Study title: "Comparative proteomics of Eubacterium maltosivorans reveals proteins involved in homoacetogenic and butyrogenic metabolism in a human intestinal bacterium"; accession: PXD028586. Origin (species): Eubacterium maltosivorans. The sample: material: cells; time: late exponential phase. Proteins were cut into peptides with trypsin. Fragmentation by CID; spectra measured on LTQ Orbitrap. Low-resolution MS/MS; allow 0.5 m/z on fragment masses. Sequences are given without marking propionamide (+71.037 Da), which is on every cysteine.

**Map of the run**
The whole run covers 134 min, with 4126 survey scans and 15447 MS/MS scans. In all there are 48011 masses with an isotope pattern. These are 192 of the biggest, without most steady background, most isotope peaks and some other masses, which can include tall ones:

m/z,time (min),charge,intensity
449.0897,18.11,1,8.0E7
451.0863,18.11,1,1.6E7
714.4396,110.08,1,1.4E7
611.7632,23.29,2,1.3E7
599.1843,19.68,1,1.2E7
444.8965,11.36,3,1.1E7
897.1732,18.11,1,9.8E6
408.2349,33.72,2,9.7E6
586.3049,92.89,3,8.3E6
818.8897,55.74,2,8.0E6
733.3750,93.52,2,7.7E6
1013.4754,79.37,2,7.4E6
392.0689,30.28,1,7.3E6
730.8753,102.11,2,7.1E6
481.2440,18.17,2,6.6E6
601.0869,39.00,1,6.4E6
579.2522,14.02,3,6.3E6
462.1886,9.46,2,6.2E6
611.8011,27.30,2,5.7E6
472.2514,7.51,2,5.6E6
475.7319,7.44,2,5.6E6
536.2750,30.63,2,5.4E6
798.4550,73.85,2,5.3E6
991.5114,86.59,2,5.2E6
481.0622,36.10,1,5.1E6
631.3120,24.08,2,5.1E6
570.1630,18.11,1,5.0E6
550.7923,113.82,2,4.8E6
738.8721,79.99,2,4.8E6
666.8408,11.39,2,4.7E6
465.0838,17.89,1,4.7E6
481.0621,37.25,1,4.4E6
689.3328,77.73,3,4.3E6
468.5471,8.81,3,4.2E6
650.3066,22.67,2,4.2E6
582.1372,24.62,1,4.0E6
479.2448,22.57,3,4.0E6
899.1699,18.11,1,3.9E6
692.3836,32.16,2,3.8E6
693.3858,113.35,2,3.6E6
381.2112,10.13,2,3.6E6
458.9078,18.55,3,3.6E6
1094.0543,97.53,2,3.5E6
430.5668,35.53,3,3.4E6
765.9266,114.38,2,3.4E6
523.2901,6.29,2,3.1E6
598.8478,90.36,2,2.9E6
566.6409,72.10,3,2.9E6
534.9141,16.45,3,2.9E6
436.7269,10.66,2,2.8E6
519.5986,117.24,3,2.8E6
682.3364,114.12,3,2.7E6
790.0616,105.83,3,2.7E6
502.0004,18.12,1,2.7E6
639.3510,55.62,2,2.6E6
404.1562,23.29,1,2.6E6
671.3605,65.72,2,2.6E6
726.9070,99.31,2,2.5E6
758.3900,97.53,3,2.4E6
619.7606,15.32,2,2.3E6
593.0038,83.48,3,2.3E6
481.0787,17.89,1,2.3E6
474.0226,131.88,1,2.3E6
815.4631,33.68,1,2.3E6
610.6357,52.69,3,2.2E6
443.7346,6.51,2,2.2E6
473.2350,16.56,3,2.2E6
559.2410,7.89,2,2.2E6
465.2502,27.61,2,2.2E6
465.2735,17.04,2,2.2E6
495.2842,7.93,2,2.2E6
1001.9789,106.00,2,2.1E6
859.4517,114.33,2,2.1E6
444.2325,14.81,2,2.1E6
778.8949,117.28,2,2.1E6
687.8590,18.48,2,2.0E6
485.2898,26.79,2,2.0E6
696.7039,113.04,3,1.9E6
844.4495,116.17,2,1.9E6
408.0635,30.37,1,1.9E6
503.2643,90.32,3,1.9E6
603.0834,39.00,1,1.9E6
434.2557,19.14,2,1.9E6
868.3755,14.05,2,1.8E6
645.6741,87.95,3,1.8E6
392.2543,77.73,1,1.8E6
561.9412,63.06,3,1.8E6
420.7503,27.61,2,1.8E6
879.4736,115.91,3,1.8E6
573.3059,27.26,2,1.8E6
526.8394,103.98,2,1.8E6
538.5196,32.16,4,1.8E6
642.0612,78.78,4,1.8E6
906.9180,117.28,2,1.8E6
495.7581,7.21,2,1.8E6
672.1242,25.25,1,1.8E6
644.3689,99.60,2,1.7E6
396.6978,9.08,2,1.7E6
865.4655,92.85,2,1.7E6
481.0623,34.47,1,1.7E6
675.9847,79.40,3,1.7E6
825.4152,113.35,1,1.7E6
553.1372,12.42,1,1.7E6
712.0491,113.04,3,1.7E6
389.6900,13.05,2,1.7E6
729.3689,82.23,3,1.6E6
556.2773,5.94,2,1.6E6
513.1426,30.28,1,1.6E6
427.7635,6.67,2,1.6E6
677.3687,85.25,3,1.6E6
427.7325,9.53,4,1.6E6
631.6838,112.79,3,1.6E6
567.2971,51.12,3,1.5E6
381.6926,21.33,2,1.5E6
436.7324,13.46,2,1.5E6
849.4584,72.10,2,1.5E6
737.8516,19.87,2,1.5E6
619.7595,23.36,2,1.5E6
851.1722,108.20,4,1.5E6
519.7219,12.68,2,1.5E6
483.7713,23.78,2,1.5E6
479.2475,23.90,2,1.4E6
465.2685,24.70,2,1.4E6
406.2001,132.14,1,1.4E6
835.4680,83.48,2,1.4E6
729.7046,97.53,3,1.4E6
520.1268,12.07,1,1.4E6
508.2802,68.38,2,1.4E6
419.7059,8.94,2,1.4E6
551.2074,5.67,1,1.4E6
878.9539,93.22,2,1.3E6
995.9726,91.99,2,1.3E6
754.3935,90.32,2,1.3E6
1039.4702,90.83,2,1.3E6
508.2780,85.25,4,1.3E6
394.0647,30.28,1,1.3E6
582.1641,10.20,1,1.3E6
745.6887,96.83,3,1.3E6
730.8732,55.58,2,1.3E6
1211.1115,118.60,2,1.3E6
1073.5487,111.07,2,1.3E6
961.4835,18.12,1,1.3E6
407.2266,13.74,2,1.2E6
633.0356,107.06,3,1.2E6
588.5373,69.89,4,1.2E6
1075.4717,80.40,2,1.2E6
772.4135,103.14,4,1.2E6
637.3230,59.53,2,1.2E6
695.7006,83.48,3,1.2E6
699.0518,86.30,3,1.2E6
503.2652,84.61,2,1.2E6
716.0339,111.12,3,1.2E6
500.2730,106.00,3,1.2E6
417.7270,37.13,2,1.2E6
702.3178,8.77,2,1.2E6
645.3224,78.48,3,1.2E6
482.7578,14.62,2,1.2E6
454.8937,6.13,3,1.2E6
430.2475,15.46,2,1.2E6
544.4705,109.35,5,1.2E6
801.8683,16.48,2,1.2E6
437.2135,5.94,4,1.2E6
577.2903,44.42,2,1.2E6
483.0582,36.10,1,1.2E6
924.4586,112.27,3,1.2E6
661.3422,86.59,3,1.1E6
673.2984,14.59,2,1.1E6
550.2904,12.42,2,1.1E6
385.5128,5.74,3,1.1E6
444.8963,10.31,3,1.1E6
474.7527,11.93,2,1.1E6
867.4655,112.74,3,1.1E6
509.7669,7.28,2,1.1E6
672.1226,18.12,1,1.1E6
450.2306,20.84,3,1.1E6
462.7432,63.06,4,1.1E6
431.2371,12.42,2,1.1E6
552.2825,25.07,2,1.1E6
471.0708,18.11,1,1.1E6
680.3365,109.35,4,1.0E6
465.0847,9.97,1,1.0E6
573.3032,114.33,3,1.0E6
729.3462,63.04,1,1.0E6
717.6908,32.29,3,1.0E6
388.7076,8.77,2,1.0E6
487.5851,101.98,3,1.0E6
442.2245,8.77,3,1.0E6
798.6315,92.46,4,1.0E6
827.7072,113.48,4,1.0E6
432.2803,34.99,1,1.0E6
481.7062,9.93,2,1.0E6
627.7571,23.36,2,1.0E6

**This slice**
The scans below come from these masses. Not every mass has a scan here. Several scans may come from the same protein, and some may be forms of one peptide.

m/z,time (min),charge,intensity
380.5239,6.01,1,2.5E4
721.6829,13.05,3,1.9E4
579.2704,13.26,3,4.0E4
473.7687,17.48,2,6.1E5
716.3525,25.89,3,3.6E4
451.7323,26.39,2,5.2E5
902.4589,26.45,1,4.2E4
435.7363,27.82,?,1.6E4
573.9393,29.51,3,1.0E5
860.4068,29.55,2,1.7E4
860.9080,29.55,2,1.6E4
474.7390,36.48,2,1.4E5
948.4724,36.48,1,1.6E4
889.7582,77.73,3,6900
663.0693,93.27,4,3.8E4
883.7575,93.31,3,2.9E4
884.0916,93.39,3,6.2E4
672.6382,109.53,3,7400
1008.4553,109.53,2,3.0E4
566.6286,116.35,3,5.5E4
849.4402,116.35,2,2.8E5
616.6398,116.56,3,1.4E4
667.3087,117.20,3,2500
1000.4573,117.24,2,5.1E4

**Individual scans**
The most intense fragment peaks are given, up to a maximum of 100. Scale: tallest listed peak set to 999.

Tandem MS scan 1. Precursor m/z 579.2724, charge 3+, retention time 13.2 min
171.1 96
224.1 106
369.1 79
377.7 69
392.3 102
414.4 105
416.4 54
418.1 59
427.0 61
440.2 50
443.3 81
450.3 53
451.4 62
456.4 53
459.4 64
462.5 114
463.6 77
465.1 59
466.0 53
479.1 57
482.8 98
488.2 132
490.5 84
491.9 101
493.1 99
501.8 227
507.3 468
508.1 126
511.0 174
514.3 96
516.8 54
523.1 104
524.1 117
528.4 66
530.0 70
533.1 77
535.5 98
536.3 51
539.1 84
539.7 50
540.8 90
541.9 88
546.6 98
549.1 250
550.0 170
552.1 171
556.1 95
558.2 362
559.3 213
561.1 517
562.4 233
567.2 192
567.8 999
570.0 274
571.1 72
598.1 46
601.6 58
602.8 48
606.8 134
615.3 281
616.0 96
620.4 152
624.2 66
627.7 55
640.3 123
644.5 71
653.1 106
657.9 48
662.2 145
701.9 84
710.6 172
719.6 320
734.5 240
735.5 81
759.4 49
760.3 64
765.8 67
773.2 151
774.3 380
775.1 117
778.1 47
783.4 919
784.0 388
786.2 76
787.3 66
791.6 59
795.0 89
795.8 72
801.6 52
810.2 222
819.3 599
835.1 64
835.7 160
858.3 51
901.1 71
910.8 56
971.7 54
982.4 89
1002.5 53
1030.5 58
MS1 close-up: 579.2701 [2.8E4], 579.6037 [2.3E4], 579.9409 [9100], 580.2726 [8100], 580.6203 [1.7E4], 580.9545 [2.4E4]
Fragment ions: 783.4 (y13++); 819.3 (y14++); 507.3 (y4+); 719.6 (y12++); 615.3 (b11++); 549.1 (y9++); 734.5 (y6+); 501.8 (b9++); 620.4 (y5+); 662.2 (y11++); 508.1 (y4+ M+1); 640.3 (b6+); 414.4 (b4+); 392.3 (y3+); 491.9 (y8++); 546.6 (y14+++); 171.1 (b2+); 982.4 (y8+); 735.5 (y6+ M+1); 377.7 (b7++); 451.4 (b8++); 1002.5 (b9+)
Likeliest peptide: VAKDPENM[+15.9949]TNLDACK, 99%
Protein: 2-methylserine hydroxymethyltransferase (mshmt, A0A4P9CBU7)

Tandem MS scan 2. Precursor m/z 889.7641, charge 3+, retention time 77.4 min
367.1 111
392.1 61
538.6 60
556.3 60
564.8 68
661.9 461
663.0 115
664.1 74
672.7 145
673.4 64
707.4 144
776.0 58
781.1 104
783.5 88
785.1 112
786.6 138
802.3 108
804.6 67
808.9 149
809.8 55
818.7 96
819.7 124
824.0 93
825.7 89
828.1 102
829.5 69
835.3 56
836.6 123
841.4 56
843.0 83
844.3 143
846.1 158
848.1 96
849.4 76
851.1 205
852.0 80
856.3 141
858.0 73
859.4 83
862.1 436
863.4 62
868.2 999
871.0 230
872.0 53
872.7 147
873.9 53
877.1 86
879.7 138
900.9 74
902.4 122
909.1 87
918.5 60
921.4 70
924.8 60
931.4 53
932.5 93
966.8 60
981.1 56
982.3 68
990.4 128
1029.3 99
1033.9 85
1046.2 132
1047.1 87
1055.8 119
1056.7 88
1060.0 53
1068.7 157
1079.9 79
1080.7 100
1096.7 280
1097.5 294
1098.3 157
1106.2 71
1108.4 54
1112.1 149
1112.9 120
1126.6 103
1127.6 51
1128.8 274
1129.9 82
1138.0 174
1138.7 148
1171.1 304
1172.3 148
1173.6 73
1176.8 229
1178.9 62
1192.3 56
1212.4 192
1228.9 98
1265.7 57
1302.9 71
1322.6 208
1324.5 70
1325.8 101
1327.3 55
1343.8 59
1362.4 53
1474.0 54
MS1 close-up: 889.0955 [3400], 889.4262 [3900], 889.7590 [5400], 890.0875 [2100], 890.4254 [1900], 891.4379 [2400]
Fragment ions: 868.2 (y15++); 661.9 (y11++); 1096.7 (y9+); 1128.8 (b20-H2O++); 1176.8 (y20++); 1322.6 (y11+); 1212.4 (y21++); 1138.0 (b20++); 1112.1 (y19++); 672.7 (b12++); 990.4 (y17++); 1055.8 (y18++); 802.3 (b7+); 1029.3 (b9+); 818.7 (y14++); 932.5 (y16++); 783.5 (y13++); 982.3 (y8+); 392.1 (y3+); 556.3 (b5+); 1343.8 (b12+); 835.3 (y7+)
Likeliest peptide: EIAEIMDKVAKDPENM[+15.9949]TNLDACK picked at isotope +2, 95%; else EIAEIMDKVAKDPEN[+0.9840]M[+15.9949]TNLDACK picked at isotope +1, 5%
A deamidated peptide is hard to tell from a heavier isotope of the unmodified one.
Protein: 2-methylserine hydroxymethyltransferase (mshmt, A0A4P9CBU7)

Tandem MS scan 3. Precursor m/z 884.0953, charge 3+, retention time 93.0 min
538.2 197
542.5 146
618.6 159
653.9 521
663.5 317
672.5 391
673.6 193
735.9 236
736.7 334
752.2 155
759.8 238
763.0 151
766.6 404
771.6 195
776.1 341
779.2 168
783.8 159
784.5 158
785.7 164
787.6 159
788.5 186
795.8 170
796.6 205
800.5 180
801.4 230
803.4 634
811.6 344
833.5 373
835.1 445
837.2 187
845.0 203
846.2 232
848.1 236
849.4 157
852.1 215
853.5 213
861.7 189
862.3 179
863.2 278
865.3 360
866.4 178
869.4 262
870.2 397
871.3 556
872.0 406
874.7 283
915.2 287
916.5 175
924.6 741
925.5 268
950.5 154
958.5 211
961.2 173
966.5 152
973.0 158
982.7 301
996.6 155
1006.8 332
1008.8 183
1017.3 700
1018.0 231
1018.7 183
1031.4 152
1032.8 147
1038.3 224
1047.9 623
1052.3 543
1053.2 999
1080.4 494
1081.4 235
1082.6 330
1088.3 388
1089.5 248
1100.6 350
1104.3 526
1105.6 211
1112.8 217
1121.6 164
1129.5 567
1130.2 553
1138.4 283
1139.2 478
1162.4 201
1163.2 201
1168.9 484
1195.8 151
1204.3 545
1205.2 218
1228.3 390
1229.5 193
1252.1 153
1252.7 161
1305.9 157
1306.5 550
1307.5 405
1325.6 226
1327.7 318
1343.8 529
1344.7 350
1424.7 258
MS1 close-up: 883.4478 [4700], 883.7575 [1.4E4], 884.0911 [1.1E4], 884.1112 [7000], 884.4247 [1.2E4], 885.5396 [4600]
Fragment ions: 924.6 (y16++); 803.4 (y21+++); 1047.9 (y18++); 1129.5 (b20++); 1306.5 (y11+); 1204.3 (y21++); 1343.8 (b12+); 1104.3 (y19++); 653.9 (y11++); 1080.4 (y9+); 1168.9 (y20++); 1307.5 (y11+ M+1); 672.5 (b12++); 1344.7 (b12+ M+1); 1100.6 (b10+); 736.7 (y19+++); 1081.4 (y9+ M+1); 958.5 (b17++); 538.2 (b5-H2O+); 966.5 (y8+)
Likeliest peptide: EIAEIMDKVAKDPENMTNLDACK picked at isotope +1, 80%; else EIAEIMDKVAKDPEN[+0.9840]MTNLDACK, 5%
Protein: 2-methylserine hydroxymethyltransferase (mshmt, A0A4P9CBU7)

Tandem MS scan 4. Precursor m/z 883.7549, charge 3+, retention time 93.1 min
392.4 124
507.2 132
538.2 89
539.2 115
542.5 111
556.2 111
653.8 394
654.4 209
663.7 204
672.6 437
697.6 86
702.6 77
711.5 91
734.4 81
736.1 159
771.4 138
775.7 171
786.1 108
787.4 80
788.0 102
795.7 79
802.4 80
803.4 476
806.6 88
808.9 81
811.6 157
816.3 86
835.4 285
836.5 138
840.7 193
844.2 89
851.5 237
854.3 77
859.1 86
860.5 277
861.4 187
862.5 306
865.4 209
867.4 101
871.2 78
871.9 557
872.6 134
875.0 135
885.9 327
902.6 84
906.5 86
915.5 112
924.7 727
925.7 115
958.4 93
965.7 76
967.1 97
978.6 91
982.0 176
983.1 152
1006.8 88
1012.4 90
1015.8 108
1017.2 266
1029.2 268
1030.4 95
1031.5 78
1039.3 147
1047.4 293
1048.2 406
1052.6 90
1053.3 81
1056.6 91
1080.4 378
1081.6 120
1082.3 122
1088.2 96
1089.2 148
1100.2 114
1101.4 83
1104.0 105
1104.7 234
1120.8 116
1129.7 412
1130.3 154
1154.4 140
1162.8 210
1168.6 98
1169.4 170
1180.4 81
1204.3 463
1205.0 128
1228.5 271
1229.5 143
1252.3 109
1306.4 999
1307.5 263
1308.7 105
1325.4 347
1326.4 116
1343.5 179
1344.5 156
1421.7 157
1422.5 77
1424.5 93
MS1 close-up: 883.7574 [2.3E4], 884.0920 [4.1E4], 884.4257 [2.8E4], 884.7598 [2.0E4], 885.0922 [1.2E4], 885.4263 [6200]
Relative to scan 1, this peptide measures about 913.45 Da heavier. Shared peaks include scan 1's y4+ and y6+. Shifted by that mass, divided by the ion's charge: scan 1's b9++ to 958.4 (b17++ here).
Fragment ions: 1306.4 (y11+); 924.7 (y16++); 803.4 (y21+++); 1204.3 (y21++); 672.6 (b12++); 1129.7 (b20++); 653.8 (y11++); 1080.4 (y9+); 1047.4 (y18++); 835.4 (y7+); 860.5 (y15++); 1228.5 (b11+); 1307.5 (y11+ M+1); 1343.5 (b12+); 982.0 (y17++); 1421.7 (y12+); 1344.5 (b12+ M+1); 1229.5 (b11+ M+1); 836.5 (y7+ M+1); 507.2 (y4+); 1081.6 (y9+ M+1); 556.2 (b5+); 1104.0 (y19++); 1168.6 (y20++); 958.4 (b17++); 1012.4 (b9-NH3+); 538.2 (b5-H2O+); 734.4 (y6+)
Likeliest peptide: EIAEIMDKVAKDPENMTNLDACK, 99%
Protein: 2-methylserine hydroxymethyltransferase (mshmt, A0A4P9CBU7)

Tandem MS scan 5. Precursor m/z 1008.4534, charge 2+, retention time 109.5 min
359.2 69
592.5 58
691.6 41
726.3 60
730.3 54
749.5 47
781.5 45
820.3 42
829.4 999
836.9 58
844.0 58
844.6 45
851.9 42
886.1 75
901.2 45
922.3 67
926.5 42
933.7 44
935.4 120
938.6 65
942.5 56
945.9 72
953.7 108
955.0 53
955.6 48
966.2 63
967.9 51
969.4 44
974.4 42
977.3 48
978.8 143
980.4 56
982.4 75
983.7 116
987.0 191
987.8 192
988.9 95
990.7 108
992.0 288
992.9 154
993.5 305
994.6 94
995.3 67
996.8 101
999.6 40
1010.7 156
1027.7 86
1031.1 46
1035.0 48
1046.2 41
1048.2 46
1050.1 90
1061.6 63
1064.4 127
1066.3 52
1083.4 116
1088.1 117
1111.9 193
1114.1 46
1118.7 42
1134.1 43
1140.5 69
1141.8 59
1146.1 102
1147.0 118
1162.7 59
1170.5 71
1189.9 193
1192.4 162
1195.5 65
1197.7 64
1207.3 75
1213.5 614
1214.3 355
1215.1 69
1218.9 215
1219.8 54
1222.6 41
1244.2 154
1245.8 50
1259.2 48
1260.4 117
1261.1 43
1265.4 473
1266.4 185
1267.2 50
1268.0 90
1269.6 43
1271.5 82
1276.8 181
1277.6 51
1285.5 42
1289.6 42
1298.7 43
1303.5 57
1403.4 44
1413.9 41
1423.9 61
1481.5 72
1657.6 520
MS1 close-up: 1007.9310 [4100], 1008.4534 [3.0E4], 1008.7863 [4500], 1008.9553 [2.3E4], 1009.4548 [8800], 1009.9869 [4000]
Fragment ions: 829.4 (y14++); 1657.6 (y14+); 1064.4 (b9-NH3+); 935.4 (y8+); 359.2 (b3+); 977.3 (b8-NH3+); 1298.7 (y11+)
Likeliest peptide: NMIPFDM[+15.9949]ESPFVCSGVR, 98%
Protein: 2-methylserine hydroxymethyltransferase (mshmt, A0A4P9CBU7)

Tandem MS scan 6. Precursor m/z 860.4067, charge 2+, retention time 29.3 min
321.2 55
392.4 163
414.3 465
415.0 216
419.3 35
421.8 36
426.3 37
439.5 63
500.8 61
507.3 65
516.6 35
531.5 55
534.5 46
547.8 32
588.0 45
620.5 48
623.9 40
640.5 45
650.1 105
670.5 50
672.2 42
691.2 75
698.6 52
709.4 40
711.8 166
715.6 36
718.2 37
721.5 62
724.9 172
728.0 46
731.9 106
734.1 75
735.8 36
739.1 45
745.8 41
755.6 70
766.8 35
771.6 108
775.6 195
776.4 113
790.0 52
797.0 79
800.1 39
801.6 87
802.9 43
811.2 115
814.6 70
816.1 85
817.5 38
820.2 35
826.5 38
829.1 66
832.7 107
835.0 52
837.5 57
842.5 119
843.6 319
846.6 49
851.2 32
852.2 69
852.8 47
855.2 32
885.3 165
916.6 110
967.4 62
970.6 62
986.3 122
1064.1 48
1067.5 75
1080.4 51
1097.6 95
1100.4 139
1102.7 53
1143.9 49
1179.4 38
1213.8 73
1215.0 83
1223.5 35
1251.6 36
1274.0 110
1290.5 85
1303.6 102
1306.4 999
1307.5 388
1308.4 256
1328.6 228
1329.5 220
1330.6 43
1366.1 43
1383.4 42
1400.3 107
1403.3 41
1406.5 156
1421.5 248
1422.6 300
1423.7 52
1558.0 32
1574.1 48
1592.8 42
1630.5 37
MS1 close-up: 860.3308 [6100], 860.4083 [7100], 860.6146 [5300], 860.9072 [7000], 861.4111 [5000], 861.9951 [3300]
Relative to scan 1, the neutral mass is about 16.00 Da lighter. The peaks in common include that scan's b4+ and y4+. Shifted by that mass, divided by the ion's charge: scan 1's b9+ to 986.3, y12++ to 711.8, y13++ to 775.6, y14++ to 811.2.
Fragment ions: 1306.4 (y11+); 414.3 (b4+); 1307.5 (y11+ M+1); 1421.5 (y12+); 1328.6 (b12+); 1329.5 (b12+ M+1); 775.6 (y13++); 711.8 (y12++); 885.3 (b8+); 1100.4 (b10+); 986.3 (b9+); 811.2 (y14++); 507.3 (y4+); 321.2 (y2+); 1080.4 (y9+)
Likeliest peptide: VAKDPENMTNLDACK, 99%
Protein: 2-methylserine hydroxymethyltransferase (mshmt, A0A4P9CBU7)

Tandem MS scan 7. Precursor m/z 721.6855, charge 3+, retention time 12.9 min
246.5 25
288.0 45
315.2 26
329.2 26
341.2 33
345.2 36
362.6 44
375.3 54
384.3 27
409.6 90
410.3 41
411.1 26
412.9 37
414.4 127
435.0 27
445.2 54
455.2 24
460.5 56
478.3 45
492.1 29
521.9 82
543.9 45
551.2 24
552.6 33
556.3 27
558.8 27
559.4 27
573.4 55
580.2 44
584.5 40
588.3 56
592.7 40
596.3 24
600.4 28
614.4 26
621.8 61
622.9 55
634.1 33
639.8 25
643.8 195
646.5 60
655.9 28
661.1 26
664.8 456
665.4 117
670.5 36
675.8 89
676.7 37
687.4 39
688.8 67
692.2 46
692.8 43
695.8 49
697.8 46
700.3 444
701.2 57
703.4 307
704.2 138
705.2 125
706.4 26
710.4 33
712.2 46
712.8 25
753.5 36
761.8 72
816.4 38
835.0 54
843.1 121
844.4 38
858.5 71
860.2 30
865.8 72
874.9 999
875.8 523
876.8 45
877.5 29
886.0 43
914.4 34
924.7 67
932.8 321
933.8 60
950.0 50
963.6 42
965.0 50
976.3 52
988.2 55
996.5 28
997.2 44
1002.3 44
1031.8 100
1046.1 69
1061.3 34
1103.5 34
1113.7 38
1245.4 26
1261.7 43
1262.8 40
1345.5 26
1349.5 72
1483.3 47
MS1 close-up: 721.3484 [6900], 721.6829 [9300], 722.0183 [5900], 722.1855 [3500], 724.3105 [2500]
Fragment ions: 874.9 (y15++); 664.8 (y17+++); 932.8 (y16++); 414.4 (b4+); 1031.8 (y18++); 409.6 (y7++); 761.8 (y13++); 573.4 (y5+); 445.2 (y4+); 1002.3 (b9+); 1261.7 (y11+); 1262.8 (y11+ M+1); 996.5 (y17++)
Likeliest peptide: VAKDPENM[+15.9949]TNLDACKAQAR picked at isotope +1, 98%
Protein: 2-methylserine hydroxymethyltransferase (mshmt, A0A4P9CBU7)

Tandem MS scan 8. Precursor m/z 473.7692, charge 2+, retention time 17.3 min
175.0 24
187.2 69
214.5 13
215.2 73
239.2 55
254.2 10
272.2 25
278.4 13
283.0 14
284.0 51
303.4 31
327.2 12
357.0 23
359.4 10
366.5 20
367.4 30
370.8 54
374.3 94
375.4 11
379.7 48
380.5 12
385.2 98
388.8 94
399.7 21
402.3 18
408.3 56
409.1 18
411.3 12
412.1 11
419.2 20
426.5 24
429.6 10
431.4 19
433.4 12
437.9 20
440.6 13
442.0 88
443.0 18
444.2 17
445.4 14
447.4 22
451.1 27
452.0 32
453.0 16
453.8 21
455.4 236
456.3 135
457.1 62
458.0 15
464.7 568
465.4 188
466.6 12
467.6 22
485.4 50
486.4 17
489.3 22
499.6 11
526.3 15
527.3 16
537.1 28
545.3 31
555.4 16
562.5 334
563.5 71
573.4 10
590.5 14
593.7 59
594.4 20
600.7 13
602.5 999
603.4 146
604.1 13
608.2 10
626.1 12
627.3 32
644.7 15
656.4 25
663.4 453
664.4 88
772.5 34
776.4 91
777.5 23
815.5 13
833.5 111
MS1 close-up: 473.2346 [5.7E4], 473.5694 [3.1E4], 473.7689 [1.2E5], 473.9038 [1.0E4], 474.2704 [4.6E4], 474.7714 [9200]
Fragment ions: 464.7 (precursor-H2O++); 663.4 (y6+); 562.5 (y5+); 833.5 (y8+); 385.2 (b4+); 374.3 (y3+); 388.8 (y7++); 776.4 (y7+); 664.4 (y6+ M+1); 563.5 (y5+ M+1); 772.5 (b8+); 303.4 (y2+); 367.4 (b4-H2O+); 175.0 (y1+); 777.5 (y7+ M+1); 375.4 (y3+ M+1)
Likeliest peptide: IGLTSTAQR, 99%
Protein: 2-methylserine hydroxymethyltransferase (mshmt, A0A4P9CBU7)

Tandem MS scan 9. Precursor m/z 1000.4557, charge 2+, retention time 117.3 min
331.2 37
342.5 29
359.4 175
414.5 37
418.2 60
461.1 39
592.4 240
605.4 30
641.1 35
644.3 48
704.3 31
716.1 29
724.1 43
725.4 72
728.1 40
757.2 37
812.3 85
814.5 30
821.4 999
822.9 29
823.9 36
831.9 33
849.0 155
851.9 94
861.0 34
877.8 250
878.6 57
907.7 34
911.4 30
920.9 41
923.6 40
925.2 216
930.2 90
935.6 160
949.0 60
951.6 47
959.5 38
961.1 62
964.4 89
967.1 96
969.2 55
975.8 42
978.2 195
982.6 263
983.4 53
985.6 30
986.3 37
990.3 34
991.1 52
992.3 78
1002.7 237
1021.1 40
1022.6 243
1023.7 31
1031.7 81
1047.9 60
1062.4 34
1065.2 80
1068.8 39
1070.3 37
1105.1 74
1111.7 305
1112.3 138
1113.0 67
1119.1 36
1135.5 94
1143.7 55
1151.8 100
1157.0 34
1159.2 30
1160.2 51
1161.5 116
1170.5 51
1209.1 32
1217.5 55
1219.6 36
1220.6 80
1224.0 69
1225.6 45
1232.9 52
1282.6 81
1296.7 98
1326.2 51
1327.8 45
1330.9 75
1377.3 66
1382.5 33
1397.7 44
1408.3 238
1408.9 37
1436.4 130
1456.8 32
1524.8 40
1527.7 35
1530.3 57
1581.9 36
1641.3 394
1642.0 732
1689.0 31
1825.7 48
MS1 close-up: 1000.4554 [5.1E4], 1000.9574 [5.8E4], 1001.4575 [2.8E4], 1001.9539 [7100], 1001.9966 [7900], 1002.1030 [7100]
Against scan 5, this peptide measures about 16.00 Da lighter. The peaks in common include scan 5's b3+ and y8+. Moved by the same mass: scan 5's y11+ to 1282.6, y14+ to 1642.0.
Fragment ions: 821.4 (y14++ or a7+); 1642.0 (y14+); 877.8 (y15++); 1022.6 (y9+); 592.4 (y5+); 359.4 (b3+); 935.6 (y8+); 1151.8 (y10+); 1282.6 (y11+); 418.2 (y4+); 1397.7 (y12+); 1408.9 (b12+); 1527.7 (y13-NH3+); 1023.7 (y9+ M+1)
Likeliest peptide: NMIPFDMESPFVCSGVR, 99%
Protein: 2-methylserine hydroxymethyltransferase (mshmt, A0A4P9CBU7)

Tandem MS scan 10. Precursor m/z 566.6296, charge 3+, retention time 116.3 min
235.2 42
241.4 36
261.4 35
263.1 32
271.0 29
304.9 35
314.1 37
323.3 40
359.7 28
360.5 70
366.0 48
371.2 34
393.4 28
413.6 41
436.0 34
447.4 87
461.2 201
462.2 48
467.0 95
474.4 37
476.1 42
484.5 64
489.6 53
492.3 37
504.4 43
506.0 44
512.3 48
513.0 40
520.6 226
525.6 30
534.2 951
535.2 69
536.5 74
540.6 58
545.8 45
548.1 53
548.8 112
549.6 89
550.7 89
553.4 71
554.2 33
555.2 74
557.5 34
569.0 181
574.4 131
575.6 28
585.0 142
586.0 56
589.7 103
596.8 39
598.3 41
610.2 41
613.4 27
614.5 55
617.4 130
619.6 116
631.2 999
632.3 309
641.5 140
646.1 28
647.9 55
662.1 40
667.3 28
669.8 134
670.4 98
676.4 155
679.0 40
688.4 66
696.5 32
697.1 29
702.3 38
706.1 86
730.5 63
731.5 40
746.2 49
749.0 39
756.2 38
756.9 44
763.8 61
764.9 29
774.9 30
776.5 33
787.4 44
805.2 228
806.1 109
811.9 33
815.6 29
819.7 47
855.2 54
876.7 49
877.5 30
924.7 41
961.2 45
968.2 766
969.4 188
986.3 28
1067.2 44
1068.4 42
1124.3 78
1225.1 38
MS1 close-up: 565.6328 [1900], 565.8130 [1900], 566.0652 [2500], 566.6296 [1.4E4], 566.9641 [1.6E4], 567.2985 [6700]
Fragment ions: 631.2 (y6+); 534.2 (b9++); 968.2 (b8+); 632.3 (y6+ M+1); 805.2 (b7+); 461.2 (y4+); 969.4 (b8+ M+1); 676.4 (b6+); 669.8 (b12++); 574.4 (y5+); 619.6 (b11++); 447.4 (y8++); 1124.3 (b10+); 462.2 (y4+ M+1); 492.3 (b4+); 575.6 (y5+ M+1)
Likeliest peptide: SFEQALEYVGITVNK, 99%
Protein: 2-methylserine hydroxymethyltransferase (mshmt, A0A4P9CBU7)

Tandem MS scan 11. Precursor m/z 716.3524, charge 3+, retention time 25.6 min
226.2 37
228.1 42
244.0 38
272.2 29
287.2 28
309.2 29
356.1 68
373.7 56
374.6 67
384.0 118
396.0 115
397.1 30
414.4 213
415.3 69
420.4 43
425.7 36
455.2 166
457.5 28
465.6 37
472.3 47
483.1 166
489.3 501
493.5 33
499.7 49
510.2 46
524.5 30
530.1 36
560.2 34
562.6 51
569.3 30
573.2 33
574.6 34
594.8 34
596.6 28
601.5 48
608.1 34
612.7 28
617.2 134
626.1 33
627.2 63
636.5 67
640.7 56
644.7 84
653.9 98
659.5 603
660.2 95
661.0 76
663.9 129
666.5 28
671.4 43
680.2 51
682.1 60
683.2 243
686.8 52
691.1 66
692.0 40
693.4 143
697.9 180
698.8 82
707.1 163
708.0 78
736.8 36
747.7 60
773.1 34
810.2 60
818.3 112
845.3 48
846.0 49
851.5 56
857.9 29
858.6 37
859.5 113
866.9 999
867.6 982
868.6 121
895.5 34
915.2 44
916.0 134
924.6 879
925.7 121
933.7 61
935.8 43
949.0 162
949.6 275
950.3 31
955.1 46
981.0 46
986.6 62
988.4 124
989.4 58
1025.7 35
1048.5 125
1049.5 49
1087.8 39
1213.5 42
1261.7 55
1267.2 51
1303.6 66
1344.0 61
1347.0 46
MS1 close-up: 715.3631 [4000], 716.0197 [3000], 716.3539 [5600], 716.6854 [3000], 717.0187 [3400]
Fragment ions: 866.9 (y15++); 924.6 (y16++); 659.5 (y17+++); 683.2 (y18+++); 414.4 (b4+); 988.4 (y17++); 818.3 (y7+ or y14++); 415.3 (b4+ M+1); 851.5 (b15++); 1261.7 (y11+); 1213.5 (b11+); 573.2 (y5+)
Likeliest peptide: VAKDPENMTNLDACKAQAR picked at isotope +1, 99%
Protein: 2-methylserine hydroxymethyltransferase (mshmt, A0A4P9CBU7)

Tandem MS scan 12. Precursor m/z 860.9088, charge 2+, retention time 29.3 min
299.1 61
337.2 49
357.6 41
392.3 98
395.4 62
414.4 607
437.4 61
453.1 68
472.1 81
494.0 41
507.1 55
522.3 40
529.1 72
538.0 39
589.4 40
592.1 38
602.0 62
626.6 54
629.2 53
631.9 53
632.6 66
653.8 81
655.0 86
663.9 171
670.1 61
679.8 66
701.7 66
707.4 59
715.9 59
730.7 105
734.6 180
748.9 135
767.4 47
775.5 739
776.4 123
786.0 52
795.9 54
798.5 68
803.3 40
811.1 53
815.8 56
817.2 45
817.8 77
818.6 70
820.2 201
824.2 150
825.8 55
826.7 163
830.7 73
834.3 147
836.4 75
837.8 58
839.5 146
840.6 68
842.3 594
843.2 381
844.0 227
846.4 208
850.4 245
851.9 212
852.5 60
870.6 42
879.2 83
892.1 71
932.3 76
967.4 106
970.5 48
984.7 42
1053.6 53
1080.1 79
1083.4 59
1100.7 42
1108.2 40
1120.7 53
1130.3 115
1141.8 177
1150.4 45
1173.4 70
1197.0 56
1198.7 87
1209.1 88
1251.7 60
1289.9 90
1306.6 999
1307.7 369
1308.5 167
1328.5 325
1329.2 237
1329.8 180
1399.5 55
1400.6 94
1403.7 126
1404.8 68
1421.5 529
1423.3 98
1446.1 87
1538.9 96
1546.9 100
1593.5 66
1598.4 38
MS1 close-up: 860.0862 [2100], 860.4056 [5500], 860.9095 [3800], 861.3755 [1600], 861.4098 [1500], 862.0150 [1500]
Fragment ions: 1306.6 (y11+); 775.5 (y13++); 414.4 (b4+); 1421.5 (y12+); 1307.7 (y11+ M+1); 1328.5 (b12+); 392.3 (y3+); 653.8 (y11++); 299.1 (b3+); 1083.4 (b10-NH3+); 507.1 (y4+); 1100.7 (b10+)
Likeliest peptide: VAKDPENMTNLDACK picked at isotope +1, 99%
Protein: 2-methylserine hydroxymethyltransferase (mshmt, A0A4P9CBU7)

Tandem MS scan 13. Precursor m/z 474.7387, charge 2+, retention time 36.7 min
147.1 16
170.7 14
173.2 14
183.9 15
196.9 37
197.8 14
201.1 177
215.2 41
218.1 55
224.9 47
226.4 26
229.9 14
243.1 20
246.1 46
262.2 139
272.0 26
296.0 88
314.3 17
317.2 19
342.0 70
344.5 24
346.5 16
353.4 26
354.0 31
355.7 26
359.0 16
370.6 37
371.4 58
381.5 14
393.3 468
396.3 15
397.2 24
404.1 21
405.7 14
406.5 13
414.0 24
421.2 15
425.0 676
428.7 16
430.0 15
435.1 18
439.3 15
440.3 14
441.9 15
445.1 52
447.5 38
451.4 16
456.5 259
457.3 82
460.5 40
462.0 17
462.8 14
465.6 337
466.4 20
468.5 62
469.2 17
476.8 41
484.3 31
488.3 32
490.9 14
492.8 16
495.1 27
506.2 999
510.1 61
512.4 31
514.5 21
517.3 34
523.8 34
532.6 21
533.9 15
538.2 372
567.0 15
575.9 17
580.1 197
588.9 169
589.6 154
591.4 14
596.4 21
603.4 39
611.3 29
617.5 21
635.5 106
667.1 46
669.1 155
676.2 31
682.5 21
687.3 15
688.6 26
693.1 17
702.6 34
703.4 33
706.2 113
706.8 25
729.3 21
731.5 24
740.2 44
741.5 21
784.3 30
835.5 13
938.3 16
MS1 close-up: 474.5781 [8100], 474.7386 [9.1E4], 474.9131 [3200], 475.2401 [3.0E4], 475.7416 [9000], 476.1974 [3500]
Fragment ions: 506.2 (y4+); 393.3 (y3+); 465.6 (precursor-H2O++); 262.2 (y2+); 706.2 (y6+); 635.5 (y5+); 296.0 (b3-H2O+); 215.2 (a2+); 488.3 (y4-H2O+); 243.1 (b2+)
Likeliest peptide: EIAEIMDK, 90%
Protein: 2-methylserine hydroxymethyltransferase (mshmt, A0A4P9CBU7)

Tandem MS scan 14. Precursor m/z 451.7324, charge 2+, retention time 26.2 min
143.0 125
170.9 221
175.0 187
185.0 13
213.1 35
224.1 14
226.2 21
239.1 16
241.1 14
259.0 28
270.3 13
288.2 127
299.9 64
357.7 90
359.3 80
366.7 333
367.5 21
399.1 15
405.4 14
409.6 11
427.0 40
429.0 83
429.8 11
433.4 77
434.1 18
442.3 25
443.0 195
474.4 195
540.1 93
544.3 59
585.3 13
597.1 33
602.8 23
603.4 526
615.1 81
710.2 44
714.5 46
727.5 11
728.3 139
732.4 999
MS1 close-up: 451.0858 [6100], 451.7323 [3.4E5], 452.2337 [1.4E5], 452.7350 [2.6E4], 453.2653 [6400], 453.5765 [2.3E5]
Fragment ions: 732.4 (y6+); 603.4 (y5+); 366.7 (y6++); 170.9 (b2+); 443.0 (precursor-H2O++); 474.4 (y4+); 175.0 (y1+); 728.3 (b7+); 288.2 (y2+); 143.0 (a2+); 357.7 (y6-H2O++); 429.0 (b4+); 615.1 (b6+); 359.3 (y3+); 544.3 (b5+); 714.5 (y6-H2O+); 710.2 (b7-H2O+); 597.1 (b6-H2O+); 429.8 (b4+ M+1)
Likeliest peptide: GLEEDAIR, 99%
Protein: 2-methylserine hydroxymethyltransferase (mshmt, A0A4P9CBU7)

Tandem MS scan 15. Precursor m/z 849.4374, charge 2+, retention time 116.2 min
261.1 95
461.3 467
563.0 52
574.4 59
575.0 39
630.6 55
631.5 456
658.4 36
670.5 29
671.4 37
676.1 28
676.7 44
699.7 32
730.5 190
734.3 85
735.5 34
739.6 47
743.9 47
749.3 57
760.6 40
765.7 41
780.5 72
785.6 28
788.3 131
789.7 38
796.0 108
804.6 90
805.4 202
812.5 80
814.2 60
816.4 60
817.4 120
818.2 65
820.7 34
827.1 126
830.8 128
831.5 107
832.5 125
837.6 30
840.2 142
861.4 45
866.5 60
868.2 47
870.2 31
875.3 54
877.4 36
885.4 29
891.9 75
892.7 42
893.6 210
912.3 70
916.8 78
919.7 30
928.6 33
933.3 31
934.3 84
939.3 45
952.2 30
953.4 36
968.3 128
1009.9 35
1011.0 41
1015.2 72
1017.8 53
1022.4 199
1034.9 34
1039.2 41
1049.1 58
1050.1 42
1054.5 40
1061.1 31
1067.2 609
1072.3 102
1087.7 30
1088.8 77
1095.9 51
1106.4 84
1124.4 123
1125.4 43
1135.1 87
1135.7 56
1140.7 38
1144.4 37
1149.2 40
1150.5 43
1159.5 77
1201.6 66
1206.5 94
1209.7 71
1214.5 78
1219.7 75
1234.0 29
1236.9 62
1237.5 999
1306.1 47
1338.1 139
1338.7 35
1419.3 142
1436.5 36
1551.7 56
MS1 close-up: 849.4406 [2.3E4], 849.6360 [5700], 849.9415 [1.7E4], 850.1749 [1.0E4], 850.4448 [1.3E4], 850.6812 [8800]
The same neutral mass as scan 10, in a different charge state and at about the same time. Recurring here: scan 10's b7+, b8+, b10+, y4+, y5+ and y6+.
Fragment ions: 1237.5 (b11+); 1067.2 (b9+); 461.3 (y4+); 631.5 (y6+); 893.6 (y8+); 805.4 (b7+); 1022.4 (y9+); 730.5 (y7+); 840.2 (precursor-H2O++); 788.3 (b7-NH3+); 968.3 (b8+); 1124.4 (b10+); 261.1 (y2+); 1206.5 (y11+); 1106.4 (b10-H2O+); 574.4 (y5+); 1551.7 (b14+); 563.0 (b5+); 1125.4 (b10+ M+1); 1338.7 (b12+)
Likeliest peptide: SFEQALEYVGITVNK, 99%
Protein: 2-methylserine hydroxymethyltransferase (mshmt, A0A4P9CBU7)

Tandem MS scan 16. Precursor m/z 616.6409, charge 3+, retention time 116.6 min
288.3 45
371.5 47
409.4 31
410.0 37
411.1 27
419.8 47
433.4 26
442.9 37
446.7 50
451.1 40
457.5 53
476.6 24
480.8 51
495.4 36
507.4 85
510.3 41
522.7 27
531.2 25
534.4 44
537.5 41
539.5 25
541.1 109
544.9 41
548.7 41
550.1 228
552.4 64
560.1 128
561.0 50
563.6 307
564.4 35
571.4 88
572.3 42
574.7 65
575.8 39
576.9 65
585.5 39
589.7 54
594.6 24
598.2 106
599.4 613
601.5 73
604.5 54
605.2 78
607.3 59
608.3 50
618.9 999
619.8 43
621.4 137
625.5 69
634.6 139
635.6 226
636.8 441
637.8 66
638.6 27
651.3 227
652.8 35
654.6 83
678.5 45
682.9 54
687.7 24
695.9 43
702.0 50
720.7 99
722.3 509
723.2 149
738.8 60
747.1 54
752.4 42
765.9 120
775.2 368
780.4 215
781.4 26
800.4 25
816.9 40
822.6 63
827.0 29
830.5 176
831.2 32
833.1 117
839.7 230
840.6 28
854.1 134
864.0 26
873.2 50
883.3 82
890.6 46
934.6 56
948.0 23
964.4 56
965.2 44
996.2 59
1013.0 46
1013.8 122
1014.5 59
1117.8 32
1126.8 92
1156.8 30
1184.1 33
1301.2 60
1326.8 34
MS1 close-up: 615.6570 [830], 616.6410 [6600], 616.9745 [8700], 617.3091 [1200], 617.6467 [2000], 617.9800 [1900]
Fragment ions: 599.4 (b11++); 722.3 (y6+); 775.2 (y13++); 563.6 (b10++); 839.7 (y14++); 651.3 (y5+); 830.5 (y14-H2O++); 723.2 (y6+ M+1); 560.1 (y14+++); 1013.8 (b9+); 765.9 (y13-H2O++); 720.7 (b13++); 1126.8 (b10+); 507.4 (b9++); 1326.8 (b12+)
Likeliest peptide: GLEEDAIREIAEIM[+15.9949]DK, 99%
Protein: 2-methylserine hydroxymethyltransferase (mshmt, A0A4P9CBU7)

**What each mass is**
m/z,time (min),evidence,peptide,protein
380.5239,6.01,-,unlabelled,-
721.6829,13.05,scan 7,VAKDPENM[+15.9949]TNLDACKAQAR picked at isotope +1,mshmt
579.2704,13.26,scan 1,VAKDPENM[+15.9949]TNLDACK,mshmt
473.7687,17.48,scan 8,IGLTSTAQR,mshmt
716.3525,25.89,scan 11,VAKDPENMTNLDACKAQAR picked at isotope +1,mshmt
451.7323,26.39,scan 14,GLEEDAIR,mshmt
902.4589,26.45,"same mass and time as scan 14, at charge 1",GLEEDAIR,mshmt
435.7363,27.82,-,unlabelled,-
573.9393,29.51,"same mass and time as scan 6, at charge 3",VAKDPENMTNLDACK,mshmt
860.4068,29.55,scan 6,VAKDPENMTNLDACK,mshmt
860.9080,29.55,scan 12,VAKDPENMTNLDACK picked at isotope +1,mshmt
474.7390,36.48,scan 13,EIAEIMDK,mshmt
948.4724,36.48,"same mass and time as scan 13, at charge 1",EIAEIMDK,mshmt
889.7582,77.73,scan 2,EIAEIMDKVAKDPENM[+15.9949]TNLDACK picked at isotope +2,mshmt
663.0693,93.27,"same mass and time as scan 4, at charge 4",EIAEIMDKVAKDPENMTNLDACK,mshmt
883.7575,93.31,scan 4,EIAEIMDKVAKDPENMTNLDACK,mshmt
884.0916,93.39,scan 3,EIAEIMDKVAKDPENMTNLDACK picked at isotope +1 (modification uncertain),mshmt
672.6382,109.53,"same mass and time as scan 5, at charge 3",NMIPFDM[+15.9949]ESPFVCSGVR,mshmt
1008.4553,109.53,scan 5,NMIPFDM[+15.9949]ESPFVCSGVR,mshmt
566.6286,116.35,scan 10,SFEQALEYVGITVNK,mshmt
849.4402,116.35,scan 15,SFEQALEYVGITVNK,mshmt
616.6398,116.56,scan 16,GLEEDAIREIAEIM[+15.9949]DK,mshmt
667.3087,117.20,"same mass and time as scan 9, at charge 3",NMIPFDMESPFVCSGVR,mshmt
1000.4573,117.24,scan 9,NMIPFDMESPFVCSGVR,mshmt

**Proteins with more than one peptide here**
- Scans 1, 2, 3, 4, 5, 6, 7, 8, 9, 10, 11, 12, 13, 14, 15 and 16: 9 peptides of 2-methylserine hydroxymethyltransferase (mshmt, A0A4P9CBU7). These scans cover residues 327-402 of its 418 residues.